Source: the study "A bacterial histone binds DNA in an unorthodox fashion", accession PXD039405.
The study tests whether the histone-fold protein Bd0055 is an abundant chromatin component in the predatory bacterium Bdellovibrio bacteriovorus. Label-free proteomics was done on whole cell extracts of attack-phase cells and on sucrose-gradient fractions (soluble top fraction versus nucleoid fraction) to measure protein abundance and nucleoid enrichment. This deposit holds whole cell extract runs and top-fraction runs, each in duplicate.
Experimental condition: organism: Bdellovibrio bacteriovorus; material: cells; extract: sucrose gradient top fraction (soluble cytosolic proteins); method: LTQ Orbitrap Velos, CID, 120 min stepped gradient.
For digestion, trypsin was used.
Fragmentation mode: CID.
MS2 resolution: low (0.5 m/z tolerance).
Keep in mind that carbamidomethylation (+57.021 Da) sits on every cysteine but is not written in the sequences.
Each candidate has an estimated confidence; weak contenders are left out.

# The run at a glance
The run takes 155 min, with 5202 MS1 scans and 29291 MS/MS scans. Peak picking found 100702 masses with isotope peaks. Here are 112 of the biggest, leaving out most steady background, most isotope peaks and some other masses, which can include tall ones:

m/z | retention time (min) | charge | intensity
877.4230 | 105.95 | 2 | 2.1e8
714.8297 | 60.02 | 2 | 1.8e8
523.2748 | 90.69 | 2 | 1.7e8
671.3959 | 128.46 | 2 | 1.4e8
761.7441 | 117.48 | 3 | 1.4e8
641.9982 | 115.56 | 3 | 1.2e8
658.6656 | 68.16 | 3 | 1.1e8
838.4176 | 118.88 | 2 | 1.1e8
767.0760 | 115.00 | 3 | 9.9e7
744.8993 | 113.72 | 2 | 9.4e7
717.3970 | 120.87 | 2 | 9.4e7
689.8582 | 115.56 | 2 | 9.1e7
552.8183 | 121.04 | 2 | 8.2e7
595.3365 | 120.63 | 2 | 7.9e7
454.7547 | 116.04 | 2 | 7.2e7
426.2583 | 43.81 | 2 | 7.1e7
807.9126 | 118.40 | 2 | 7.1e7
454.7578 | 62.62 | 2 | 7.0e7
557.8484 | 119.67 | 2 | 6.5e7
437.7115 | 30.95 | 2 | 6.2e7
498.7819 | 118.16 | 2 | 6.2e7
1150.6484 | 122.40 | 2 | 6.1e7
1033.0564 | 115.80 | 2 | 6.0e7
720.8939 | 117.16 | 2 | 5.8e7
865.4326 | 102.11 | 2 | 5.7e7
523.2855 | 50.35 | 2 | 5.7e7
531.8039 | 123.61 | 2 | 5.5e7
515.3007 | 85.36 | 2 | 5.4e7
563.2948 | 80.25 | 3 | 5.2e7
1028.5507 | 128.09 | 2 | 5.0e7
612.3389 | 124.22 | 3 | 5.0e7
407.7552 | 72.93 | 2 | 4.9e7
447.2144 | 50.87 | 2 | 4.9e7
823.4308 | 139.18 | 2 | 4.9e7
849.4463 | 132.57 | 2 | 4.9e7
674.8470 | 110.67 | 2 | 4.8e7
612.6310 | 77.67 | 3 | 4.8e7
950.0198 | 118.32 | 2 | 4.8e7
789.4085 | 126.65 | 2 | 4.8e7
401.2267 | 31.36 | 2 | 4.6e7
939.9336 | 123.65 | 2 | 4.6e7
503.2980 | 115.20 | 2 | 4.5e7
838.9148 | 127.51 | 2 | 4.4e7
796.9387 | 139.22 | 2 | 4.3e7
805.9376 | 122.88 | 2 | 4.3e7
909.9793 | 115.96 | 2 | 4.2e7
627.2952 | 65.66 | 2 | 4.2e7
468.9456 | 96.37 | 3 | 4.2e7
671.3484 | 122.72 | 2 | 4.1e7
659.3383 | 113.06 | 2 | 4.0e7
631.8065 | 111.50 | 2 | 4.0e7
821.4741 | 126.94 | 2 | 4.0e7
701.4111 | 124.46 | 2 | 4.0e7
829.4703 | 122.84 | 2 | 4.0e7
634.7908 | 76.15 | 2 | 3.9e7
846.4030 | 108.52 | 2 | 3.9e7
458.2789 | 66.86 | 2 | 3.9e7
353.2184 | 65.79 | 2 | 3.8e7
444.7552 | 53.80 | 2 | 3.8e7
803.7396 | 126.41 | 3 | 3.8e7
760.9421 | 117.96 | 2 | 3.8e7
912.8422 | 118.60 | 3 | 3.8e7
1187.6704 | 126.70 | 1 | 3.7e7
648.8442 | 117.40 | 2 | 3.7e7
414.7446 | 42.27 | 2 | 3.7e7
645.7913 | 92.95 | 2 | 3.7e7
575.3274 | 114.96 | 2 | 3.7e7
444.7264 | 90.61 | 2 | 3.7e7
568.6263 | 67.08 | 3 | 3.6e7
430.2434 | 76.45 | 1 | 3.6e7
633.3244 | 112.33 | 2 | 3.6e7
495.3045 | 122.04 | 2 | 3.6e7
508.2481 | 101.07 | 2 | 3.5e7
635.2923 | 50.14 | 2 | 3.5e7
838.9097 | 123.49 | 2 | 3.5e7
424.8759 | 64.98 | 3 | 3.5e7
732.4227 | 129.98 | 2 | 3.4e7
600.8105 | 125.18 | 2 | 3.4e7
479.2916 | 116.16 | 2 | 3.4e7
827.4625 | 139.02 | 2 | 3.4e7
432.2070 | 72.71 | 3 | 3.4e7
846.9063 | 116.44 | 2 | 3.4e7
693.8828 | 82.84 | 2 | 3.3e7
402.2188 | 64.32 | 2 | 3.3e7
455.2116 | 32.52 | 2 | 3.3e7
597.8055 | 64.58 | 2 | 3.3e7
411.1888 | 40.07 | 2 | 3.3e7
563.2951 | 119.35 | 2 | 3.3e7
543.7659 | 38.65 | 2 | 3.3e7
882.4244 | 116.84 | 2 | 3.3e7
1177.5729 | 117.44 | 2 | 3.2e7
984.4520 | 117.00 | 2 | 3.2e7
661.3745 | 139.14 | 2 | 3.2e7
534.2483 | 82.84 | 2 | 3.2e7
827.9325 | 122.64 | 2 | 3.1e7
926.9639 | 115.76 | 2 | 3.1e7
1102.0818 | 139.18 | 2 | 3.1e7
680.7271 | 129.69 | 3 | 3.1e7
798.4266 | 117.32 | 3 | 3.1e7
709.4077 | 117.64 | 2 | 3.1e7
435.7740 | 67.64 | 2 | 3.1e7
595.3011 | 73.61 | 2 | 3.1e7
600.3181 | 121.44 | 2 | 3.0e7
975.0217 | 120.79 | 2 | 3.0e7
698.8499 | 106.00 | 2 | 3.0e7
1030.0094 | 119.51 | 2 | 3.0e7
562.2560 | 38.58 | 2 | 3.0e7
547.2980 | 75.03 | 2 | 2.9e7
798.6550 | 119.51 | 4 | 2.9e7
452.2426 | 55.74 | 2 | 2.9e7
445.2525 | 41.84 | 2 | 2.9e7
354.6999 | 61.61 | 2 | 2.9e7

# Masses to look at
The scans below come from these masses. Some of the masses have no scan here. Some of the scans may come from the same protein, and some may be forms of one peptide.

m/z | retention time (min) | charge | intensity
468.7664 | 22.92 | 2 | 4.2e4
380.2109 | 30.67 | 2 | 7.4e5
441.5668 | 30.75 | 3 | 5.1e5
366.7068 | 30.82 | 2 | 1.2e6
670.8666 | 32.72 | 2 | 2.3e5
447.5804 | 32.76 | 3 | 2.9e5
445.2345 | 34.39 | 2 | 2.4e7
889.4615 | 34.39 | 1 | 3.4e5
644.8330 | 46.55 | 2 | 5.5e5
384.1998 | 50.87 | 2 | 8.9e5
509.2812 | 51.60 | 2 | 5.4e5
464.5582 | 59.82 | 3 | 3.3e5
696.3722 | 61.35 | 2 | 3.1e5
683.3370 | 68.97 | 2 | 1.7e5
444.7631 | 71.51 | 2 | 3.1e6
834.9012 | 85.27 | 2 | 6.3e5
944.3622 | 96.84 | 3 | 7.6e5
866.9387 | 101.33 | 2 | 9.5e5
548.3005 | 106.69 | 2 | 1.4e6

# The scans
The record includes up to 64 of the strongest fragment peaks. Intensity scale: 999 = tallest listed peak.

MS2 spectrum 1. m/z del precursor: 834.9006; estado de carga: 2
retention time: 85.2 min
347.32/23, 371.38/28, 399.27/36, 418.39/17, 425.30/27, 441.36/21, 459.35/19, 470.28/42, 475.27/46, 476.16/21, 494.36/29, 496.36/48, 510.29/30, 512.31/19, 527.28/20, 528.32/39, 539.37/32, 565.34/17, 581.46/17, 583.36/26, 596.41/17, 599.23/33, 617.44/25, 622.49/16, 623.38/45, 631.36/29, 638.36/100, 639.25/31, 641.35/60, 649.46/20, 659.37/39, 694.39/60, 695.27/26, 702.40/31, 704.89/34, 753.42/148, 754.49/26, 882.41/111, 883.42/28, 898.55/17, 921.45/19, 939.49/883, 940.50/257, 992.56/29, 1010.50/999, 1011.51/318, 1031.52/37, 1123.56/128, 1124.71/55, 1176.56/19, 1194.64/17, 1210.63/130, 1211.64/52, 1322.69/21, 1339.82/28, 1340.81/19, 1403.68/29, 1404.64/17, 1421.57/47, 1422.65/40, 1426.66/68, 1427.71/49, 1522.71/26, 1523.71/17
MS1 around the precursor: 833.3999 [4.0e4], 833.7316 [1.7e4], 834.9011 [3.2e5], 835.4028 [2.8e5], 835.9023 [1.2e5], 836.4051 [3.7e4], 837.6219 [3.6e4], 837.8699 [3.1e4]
Match: LESESIAGEDYGAVTK (99%)
From: Uncharacterized protein (Bd0498, Q6MQH0)
Peak identities: 347.32 = y3 | 470.28 = y9²⁺ | 475.27 = y5 | 528.32 = b5-H2O | 631.36 = a6 | 638.36 = y6 | 639.25 = y6 13C | 641.35 = b6-H2O | 659.37 = b6 | 702.40 = a7 | 704.89 = y14-H2O²⁺ | 753.42 = y7 | 754.49 = y7 13C | 882.41 = y8 | 883.42 = y8 13C | 921.45 = y9-H2O | 939.49 = y9 | 940.50 = y9 13C | 992.56 = y10-H2O | 1010.50 = y10 | 1011.51 = y10 13C | 1031.52 = b10 | 1123.56 = y11 | 1124.71 = y11 13C | 1176.56 = b11-H2O | 1210.63 = y12 | 1211.64 = y12 13C | 1403.68 = b14-H2O | 1421.57 = b14 | 1422.65 = b14 13C | 1426.66 = y14 | 1427.71 = y14 13C | 1522.71 = b15 | 1523.71 = b15 13C

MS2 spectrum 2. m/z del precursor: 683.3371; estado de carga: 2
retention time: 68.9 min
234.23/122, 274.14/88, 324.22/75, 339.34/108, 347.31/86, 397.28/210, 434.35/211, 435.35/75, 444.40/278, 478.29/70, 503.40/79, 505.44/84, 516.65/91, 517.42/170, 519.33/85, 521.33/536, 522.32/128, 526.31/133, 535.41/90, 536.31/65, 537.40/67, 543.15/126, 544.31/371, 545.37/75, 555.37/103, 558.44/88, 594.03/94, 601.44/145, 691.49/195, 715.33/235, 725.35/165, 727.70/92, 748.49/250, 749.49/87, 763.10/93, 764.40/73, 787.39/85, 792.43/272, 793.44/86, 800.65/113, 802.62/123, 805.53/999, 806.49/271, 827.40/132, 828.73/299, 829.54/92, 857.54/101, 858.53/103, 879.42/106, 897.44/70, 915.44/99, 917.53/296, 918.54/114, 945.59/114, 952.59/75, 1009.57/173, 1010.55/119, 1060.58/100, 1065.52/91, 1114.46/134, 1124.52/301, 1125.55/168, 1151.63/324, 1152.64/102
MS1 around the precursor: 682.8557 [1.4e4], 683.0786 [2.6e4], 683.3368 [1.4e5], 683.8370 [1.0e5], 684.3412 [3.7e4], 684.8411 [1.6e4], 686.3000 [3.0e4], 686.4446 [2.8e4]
Match: QLDGM(ox)GGGISSLSK (99%)
From: PrpF family protein (Bd2841, Q6MJD8)
Peak identities: 234.23 = y2 | 347.31 = y3 | 397.28 = b4-NH3 | 434.35 = y4 | 435.35 = y4 13C | 503.40 = y5-H2O | 505.44 = y11²⁺ | 521.33 = y5 | 522.32 = y5 13C | 544.31 = b5-NH3 | 545.37 = b5-NH3 13C | 691.49 = y7 | 715.33 = b8-NH3 | 748.49 = y8 | 749.49 = y8 13C | 805.53 = y9 | 806.49 = y9 13C | 827.40 = b9-H2O | 915.44 = b10-NH3 | 952.59 = y10 | 1009.57 = y11 | 1010.55 = y11 13C | 1124.52 = y12 | 1125.55 = y12 13C

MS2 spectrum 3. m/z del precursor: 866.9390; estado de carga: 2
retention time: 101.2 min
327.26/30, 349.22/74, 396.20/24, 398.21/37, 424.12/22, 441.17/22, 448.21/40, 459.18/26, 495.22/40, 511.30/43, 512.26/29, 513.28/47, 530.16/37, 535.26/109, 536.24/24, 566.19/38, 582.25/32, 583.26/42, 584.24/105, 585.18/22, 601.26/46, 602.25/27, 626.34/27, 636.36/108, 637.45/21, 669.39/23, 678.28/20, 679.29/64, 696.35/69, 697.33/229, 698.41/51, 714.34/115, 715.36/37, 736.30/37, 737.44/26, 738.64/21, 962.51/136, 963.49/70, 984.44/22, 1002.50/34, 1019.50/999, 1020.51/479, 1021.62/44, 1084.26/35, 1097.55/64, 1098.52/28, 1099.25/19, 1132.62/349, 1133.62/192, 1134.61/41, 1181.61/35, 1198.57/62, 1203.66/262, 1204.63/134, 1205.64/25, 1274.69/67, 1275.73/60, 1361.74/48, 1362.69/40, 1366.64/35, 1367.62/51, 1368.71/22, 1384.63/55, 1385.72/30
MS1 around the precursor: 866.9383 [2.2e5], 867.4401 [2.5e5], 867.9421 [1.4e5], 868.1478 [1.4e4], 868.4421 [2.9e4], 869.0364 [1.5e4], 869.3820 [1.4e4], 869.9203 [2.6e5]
Match: ADANSAALGVNLTSVSDK (99%)
From: Flagellin (flaA, Q6MQQ2)
Peak identities: 349.22 = y3 | 441.17 = b5-H2O | 448.21 = y4 | 459.18 = b5 | 513.28 = b6-NH3 | 530.16 = b6 | 535.26 = y5 | 536.24 = y5 13C | 583.26 = b7-H2O | 584.24 = b7-NH3 | 585.18 = b7-NH3 13C | 601.26 = b7 | 636.36 = y6 | 637.45 = y6 13C | 696.35 = b8-H2O | 697.33 = b8-NH3 | 698.41 = b8-NH3 13C | 714.34 = b8 | 715.36 = b8 13C | 962.51 = y9 | 963.49 = y9 13C | 984.44 = b11 | 1002.50 = y10-NH3 | 1019.50 = y10 | 1020.51 = y10 13C | 1097.55 = b12 | 1098.52 = b12 13C | 1132.62 = y11 | 1133.62 = y11 13C | 1181.61 = b13-NH3 | 1198.57 = b13 | 1203.66 = y12 | 1204.63 = y12 13C | 1274.69 = y13 | 1275.73 = y13 13C | 1361.74 = y14 | 1362.69 = y14 13C | 1366.64 = b15-H2O | 1367.62 = b15-NH3 | 1368.71 = b15-NH3 13C | 1384.63 = b15 | 1385.72 = b15 13C

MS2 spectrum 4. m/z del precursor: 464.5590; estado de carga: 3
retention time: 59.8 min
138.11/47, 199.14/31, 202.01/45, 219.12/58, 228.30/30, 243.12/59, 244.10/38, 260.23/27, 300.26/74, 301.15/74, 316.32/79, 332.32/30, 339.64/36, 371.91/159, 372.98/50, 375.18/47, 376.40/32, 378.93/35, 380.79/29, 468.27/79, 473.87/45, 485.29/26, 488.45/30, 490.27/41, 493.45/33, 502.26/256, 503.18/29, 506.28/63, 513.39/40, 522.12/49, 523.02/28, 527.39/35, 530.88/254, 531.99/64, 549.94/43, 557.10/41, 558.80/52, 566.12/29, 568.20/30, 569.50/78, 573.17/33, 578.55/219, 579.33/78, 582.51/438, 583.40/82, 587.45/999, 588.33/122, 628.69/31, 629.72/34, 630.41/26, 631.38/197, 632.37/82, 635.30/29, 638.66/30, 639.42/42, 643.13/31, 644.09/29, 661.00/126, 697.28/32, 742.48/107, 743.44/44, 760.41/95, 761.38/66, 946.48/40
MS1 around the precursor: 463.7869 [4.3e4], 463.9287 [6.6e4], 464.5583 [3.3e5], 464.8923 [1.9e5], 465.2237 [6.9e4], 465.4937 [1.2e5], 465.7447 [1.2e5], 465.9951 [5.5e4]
Match: AM(ox)LNGEEYAHLK (99%)
From: Integration host factor subunit alpha (ihfA, Q6MMJ0)
Peak identities: 219.12 = b2 | 260.23 = y2 | 332.32 = b3 | 371.91 = y6-H2O²⁺ | 380.79 = y6²⁺ | 468.27 = y4 | 473.87 = y8²⁺ | 485.29 = b5-H2O | 530.88 = y9²⁺ | 578.55 = y10-H2O²⁺ | 587.45 = y10²⁺ | 631.38 = y5 | 661.00 = y11²⁺ | 742.48 = y6-H2O | 760.41 = y6 | 946.48 = y8

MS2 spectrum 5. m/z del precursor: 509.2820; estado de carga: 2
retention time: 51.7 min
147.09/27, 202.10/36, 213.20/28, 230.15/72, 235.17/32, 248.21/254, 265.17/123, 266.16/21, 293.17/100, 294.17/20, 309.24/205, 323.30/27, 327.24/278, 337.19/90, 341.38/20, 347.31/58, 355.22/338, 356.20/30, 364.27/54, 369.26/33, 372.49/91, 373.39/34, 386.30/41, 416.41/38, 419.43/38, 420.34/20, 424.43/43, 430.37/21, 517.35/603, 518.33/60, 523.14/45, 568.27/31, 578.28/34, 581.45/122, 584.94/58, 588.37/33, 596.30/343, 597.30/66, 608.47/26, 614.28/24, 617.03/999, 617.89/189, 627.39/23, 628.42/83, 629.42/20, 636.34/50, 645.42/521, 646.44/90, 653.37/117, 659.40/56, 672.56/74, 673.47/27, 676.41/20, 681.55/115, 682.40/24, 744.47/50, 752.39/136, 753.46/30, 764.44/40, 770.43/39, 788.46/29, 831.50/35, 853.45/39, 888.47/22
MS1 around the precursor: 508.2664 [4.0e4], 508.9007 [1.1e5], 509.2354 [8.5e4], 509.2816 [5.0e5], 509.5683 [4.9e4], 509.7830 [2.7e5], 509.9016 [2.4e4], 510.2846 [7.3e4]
Match: EGSVQIGVTK (99%)
From: Uncharacterized protein (Bd0498, Q6MQH0)
Peak identities: 147.09 = y1 | 230.15 = y2-H2O | 248.21 = y2 | 347.31 = y3 | 355.22 = b4-H2O | 356.20 = b4-H2O 13C | 386.30 = y4-H2O | 517.35 = y5 | 518.33 = y5 13C | 596.30 = b6-H2O | 614.28 = b6 | 627.39 = y6-H2O | 628.42 = y6-NH3 | 629.42 = y6-NH3 13C | 645.42 = y6 | 646.44 = y6 13C | 653.37 = b7-H2O | 744.47 = y7 | 752.39 = b8-H2O | 770.43 = b8 | 831.50 = y8 | 853.45 = b9-H2O | 888.47 = y9

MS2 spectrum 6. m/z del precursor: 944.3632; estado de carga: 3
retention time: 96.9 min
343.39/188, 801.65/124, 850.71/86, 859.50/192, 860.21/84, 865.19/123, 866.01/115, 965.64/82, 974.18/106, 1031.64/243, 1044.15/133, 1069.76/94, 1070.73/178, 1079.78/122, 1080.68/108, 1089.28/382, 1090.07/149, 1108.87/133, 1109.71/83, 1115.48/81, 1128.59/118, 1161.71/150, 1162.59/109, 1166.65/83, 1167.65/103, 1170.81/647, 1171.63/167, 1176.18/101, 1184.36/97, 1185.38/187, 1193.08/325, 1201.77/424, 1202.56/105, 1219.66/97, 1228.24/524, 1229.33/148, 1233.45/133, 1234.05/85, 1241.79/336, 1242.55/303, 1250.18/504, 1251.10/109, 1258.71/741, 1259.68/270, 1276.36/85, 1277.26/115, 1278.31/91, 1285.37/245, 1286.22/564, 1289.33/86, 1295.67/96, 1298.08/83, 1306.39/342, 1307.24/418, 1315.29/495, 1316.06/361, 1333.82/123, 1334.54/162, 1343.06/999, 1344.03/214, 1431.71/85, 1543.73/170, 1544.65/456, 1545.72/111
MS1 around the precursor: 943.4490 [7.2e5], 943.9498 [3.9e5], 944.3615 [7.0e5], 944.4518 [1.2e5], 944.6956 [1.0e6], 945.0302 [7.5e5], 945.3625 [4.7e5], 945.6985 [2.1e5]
Match: AMLNGEEYAHLKDEDDDDDYDDNE (99%)
From: Integration host factor subunit alpha (ihfA, Q6MMJ0)
Peak identities: 974.18 = b17²⁺ | 1031.64 = b18²⁺ | 1044.15 = y17²⁺ | 1089.28 = b19²⁺ | 1108.87 = y18²⁺ | 1115.48 = y9 | 1161.71 = b20-H2O²⁺ | 1170.81 = b20²⁺ | 1201.77 = y20²⁺ | 1228.24 = b21²⁺ | 1258.71 = y21²⁺ | 1285.37 = b22²⁺ | 1315.29 = y22²⁺

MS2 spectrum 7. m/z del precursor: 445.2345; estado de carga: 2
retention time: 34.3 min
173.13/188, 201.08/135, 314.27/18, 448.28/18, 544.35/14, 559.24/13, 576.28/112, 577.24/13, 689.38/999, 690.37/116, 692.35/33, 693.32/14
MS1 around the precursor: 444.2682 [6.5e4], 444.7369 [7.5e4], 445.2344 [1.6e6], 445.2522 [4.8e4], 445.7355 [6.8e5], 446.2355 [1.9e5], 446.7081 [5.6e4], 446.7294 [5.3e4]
Match: TVLQDGEK (90%)
From: Integration host factor subunit alpha (ihfA, Q6MMJ0)
Peak identities: 173.13 = a2 | 201.08 = b2 | 314.27 = b3 | 559.24 = y5-NH3 | 576.28 = y5 | 577.24 = y5 13C | 689.38 = y6 | 690.37 = y6 13C

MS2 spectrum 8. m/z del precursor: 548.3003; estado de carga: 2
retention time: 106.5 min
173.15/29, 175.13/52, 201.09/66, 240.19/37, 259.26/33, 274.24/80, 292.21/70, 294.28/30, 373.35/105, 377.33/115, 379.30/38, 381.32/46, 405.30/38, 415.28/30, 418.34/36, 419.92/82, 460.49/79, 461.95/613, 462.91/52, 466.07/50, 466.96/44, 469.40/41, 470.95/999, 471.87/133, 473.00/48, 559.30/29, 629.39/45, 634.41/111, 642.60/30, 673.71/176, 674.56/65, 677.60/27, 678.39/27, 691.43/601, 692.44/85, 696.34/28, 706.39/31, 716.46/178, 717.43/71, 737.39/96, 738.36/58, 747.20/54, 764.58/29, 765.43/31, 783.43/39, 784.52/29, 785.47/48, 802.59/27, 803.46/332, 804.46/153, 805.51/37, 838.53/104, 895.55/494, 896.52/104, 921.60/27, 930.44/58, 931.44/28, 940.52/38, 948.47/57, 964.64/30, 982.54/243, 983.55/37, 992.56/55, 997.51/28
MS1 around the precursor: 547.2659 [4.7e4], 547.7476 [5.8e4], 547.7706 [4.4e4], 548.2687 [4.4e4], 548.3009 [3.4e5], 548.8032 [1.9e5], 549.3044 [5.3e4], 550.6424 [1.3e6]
Match: ISGFGNFVVR (99%)
From: Integration host factor subunit alpha (ihfA, Q6MMJ0)
Peak identities: 173.15 = a2 | 175.13 = y1 | 201.09 = b2 | 240.19 = b3-H2O | 274.24 = y2 | 373.35 = y3 | 377.33 = a4 | 405.30 = b4 | 419.92 = y7²⁺ | 559.30 = b6-NH3 | 634.41 = y5 | 691.43 = y6 | 692.44 = y6 13C | 706.39 = b7-NH3 | 838.53 = y7 | 895.55 = y8 | 896.52 = y8 13C | 921.60 = b9 | 982.54 = y9 | 983.55 = y9 13C

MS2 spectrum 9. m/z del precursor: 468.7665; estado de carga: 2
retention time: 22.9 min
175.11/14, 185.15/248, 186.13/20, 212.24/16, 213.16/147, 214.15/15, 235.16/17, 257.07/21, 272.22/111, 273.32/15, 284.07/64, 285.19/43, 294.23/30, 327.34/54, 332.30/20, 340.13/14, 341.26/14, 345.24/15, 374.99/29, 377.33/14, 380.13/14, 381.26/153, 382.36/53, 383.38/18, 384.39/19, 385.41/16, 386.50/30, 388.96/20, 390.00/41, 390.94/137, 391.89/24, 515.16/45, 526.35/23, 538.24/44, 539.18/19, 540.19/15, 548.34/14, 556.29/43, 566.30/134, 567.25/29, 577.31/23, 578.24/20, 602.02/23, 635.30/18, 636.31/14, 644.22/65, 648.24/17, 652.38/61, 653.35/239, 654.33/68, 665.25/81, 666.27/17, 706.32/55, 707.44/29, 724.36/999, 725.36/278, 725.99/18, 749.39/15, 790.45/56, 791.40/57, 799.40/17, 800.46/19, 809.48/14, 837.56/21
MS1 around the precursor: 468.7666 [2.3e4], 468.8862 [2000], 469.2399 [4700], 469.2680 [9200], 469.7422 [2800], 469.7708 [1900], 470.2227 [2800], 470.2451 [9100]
Match: VIASGQPHK (99%)
From: PrpF family protein (Bd2841, Q6MJD8)
Peak identities: 185.15 = a2 | 213.16 = b2 | 381.26 = y3 | 382.36 = y3 13C | 538.24 = b6-H2O | 556.29 = b6 | 566.30 = y5 | 567.25 = y5 13C | 653.35 = y6 or b7 | 706.32 = y7-H2O | 724.36 = y7 | 725.36 = y7 13C | 790.45 = b8 | 837.56 = y8

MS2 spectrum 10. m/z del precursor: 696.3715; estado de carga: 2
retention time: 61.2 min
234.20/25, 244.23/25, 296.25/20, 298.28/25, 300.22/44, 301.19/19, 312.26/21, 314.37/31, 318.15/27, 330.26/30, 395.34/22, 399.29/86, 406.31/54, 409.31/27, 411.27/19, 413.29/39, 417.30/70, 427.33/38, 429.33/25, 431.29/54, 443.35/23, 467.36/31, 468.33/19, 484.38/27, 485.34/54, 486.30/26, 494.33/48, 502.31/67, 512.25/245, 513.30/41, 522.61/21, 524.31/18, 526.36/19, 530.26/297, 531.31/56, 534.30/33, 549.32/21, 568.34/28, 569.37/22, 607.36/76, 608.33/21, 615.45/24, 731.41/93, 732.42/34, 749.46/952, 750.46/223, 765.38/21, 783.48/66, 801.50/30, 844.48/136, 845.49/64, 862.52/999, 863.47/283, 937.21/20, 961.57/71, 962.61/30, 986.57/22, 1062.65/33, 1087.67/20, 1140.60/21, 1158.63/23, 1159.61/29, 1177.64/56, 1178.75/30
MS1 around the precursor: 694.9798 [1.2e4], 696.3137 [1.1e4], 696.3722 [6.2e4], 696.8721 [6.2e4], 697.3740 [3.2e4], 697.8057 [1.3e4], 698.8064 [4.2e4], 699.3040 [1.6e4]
Match: ITDTVIGTGQTASK (99%)
From: Peptidyl-prolyl cis-trans isomerase (B9G79_09580, A0A1Z3N8M7)
Peak identities: 234.20 = y2 | 312.26 = b3-H2O | 330.26 = b3 | 406.31 = y4 | 413.29 = b4-H2O | 431.29 = b4 | 502.31 = a5 | 512.25 = b5-H2O | 530.26 = b5 | 531.31 = b5 13C | 534.30 = y5 | 615.45 = a6 | 731.41 = y8-H2O | 749.46 = y8 | 750.46 = y8 13C | 783.48 = b8-H2O | 801.50 = b8 | 844.48 = y9-H2O | 862.52 = y9 | 863.47 = y9 13C | 961.57 = y10 | 962.61 = y10 13C | 986.57 = b10 | 1062.65 = y11 | 1087.67 = b11 | 1140.60 = b12-H2O | 1158.63 = b12 | 1159.61 = y12-H2O | 1177.64 = y12 | 1178.75 = y12 13C

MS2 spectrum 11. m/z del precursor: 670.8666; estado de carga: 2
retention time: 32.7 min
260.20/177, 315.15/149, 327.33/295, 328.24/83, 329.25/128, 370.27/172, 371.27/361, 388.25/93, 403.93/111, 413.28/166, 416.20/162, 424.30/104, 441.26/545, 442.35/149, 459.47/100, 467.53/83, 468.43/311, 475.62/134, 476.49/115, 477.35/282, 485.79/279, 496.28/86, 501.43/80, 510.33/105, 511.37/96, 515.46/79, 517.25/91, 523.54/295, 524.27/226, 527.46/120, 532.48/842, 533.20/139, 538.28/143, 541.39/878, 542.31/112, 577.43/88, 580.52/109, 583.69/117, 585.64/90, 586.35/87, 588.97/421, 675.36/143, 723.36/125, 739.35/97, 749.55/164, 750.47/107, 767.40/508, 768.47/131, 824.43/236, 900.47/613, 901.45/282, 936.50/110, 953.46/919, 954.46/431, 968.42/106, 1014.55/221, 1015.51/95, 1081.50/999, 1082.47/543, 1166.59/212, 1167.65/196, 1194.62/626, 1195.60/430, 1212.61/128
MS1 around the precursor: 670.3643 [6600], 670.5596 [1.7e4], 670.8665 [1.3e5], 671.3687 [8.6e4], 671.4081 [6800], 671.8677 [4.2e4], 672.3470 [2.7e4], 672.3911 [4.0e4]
Match: IGRNPQTGEQIK (99%)
From: Integration host factor subunit alpha (ihfA, Q6MMJ0)
Peak identities: 260.20 = y2 | 327.33 = b3 | 370.27 = y3-H2O | 371.27 = y3-NH3 | 388.25 = y3 | 413.28 = a4 | 424.30 = b4-NH3 | 441.26 = b4 | 442.35 = b4 13C | 477.35 = b9²⁺ | 510.33 = a5 | 517.25 = y4 | 538.28 = b5 | 541.39 = b10²⁺ | 675.36 = y6 | 767.40 = b7 | 768.47 = b7 13C | 824.43 = b8 | 900.47 = y8 | 901.45 = y8 13C | 936.50 = b9-NH3 | 953.46 = b9 | 954.46 = b9 13C | 1014.55 = y9 | 1015.51 = y9 13C | 1081.50 = b10 | 1082.47 = b10 13C | 1166.59 = a11 | 1194.62 = b11 | 1195.60 = b11 13C

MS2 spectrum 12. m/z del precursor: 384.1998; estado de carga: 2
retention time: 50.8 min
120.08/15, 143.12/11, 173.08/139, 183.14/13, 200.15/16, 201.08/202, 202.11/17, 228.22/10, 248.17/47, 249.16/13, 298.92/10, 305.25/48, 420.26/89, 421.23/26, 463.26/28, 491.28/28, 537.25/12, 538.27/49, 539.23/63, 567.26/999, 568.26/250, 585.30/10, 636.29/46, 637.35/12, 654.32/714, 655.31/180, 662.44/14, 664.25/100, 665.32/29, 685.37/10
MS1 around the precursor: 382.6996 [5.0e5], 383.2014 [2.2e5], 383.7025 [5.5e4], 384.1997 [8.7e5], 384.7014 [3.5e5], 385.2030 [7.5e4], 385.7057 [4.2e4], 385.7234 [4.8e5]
Match: ISFDASK (98%)
From: Flagellin (flaA, Q6MQQ2)
Peak identities: 120.08 = F immonium | 173.08 = a2 | 201.08 = b2 | 305.25 = y3 | 420.26 = y4 | 421.23 = y4 13C | 463.26 = b4 | 567.26 = y5 | 568.26 = y5 13C | 636.29 = y6-H2O | 654.32 = y6 | 655.31 = y6 13C

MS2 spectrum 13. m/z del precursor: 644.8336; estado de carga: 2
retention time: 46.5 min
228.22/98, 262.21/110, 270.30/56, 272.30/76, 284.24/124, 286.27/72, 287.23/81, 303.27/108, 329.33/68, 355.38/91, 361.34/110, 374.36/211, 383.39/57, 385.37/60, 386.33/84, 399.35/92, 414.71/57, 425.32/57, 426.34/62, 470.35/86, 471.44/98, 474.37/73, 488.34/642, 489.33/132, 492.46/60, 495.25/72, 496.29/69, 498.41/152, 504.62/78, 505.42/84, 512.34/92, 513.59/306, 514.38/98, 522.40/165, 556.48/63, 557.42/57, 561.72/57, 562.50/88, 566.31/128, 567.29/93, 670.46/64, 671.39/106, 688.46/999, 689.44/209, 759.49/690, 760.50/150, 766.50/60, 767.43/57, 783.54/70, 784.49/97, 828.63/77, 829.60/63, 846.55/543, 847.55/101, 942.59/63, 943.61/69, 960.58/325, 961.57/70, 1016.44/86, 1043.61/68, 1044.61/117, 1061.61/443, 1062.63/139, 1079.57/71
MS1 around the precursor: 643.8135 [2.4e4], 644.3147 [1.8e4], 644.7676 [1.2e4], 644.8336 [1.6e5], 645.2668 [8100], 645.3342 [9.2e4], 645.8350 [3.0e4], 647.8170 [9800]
Match: INTNSASLNAQR (99%)
From: Flagellin (flaA, Q6MQQ2)
Peak identities: 228.22 = b2 | 286.27 = y2-NH3 | 303.27 = y2 | 329.33 = b3 | 374.36 = y3 | 425.32 = b4-H2O | 426.34 = b4-NH3 | 470.35 = y4-H2O | 488.34 = y4 | 489.33 = y4 13C | 512.34 = b5-H2O | 671.39 = b7-NH3 or y6-NH3 | 688.46 = y6 | 689.44 = y6 13C | 759.49 = y7 | 760.50 = y7 13C | 783.54 = b8-H2O | 784.49 = b8-NH3 | 828.63 = y8-H2O | 846.55 = y8 | 847.55 = y8 13C | 942.59 = y9-H2O | 943.61 = y9-NH3 | 960.58 = y9 | 961.57 = y9 13C | 1043.61 = y10-H2O | 1044.61 = y10-NH3 | 1061.61 = y10 | 1062.63 = y10 13C

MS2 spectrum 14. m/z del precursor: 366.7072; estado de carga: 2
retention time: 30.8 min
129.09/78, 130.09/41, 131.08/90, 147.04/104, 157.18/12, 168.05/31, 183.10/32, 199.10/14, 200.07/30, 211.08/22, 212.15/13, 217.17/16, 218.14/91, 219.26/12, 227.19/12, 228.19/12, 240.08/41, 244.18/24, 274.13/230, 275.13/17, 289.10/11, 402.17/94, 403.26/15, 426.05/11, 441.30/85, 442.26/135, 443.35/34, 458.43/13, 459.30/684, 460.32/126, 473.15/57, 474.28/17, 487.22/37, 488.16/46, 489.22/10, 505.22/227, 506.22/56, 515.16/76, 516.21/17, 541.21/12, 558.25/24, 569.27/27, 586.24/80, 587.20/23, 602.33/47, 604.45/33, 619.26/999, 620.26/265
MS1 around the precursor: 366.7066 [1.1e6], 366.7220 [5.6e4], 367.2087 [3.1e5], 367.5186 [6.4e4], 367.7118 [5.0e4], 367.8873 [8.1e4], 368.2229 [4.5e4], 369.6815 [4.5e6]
Match: QMAAAIK (55%) or AM(ox)KPAAK (5%) or QAMAAIK (5%) or another sequence or form (35%)
From: UDP-2,3-diacylglucosamine hydrolase (lpxH, Q8XCU1, Escherichia coli), if the peptide is right
Peak identities for the leading candidate: 129.09 = y1-H2O | 147.04 = y1 | 402.17 = y4 or b4 | 558.25 = a6 | 569.27 = b6-NH3 | 586.24 = b6

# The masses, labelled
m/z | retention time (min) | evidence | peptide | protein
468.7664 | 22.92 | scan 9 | VIASGQPHK | PrpF family protein (Q6MJD8)
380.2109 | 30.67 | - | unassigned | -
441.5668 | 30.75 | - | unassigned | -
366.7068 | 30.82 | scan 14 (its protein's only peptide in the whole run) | QMAAAIK (uncertain) | lpxH, if the peptide is right (rests on one peptide)
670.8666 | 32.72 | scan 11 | IGRNPQTGEQIK | ihfA
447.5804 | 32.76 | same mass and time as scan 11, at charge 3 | IGRNPQTGEQIK | ihfA
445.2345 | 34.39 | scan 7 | TVLQDGEK | ihfA
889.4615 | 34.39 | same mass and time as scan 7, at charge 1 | TVLQDGEK | ihfA
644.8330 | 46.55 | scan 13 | INTNSASLNAQR | flaA
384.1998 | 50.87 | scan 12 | ISFDASK | flaA
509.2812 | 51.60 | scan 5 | EGSVQIGVTK | Uncharacterized protein (Q6MQH0)
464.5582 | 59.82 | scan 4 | AM(ox)LNGEEYAHLK | ihfA
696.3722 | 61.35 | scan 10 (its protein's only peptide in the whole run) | ITDTVIGTGQTASK | Peptidyl-prolyl cis-trans isomerase (A0A1Z3N8M7) (rests on one peptide)
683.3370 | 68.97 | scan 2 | QLDGM(ox)GGGISSLSK | PrpF family protein (Q6MJD8)
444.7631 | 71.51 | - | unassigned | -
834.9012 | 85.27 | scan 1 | LESESIAGEDYGAVTK | Uncharacterized protein (Q6MQH0)
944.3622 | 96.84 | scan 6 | AMLNGEEYAHLKDEDDDDDYDDNE | ihfA
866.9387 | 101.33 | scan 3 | ADANSAALGVNLTSVSDK | flaA
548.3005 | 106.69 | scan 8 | ISGFGNFVVR | ihfA

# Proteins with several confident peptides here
- Scans 1 and 5: 2 peptides of Uncharacterized protein (Bd0498, Q6MQH0). These scans cover residues 183-192 and 268-283 of its 614 residues.
- Scans 2 and 9: 2 peptides of PrpF family protein (Bd2841, Q6MJD8). These scans cover residues 50-63 and 282-290 of its 365 residues.
- Scans 3, 12 and 13: 3 peptides of Flagellin (flaA, Q6MQQ2). These scans cover residues 5-16 and 160-184 of its 282 residues.
- Scans 4, 6, 7, 8 and 11: 5 peptides of Integration host factor subunit alpha (ihfA, Q6MMJ0). These scans cover residues 34-41, 44-53, 59-70 and 87-110 of its 110 residues.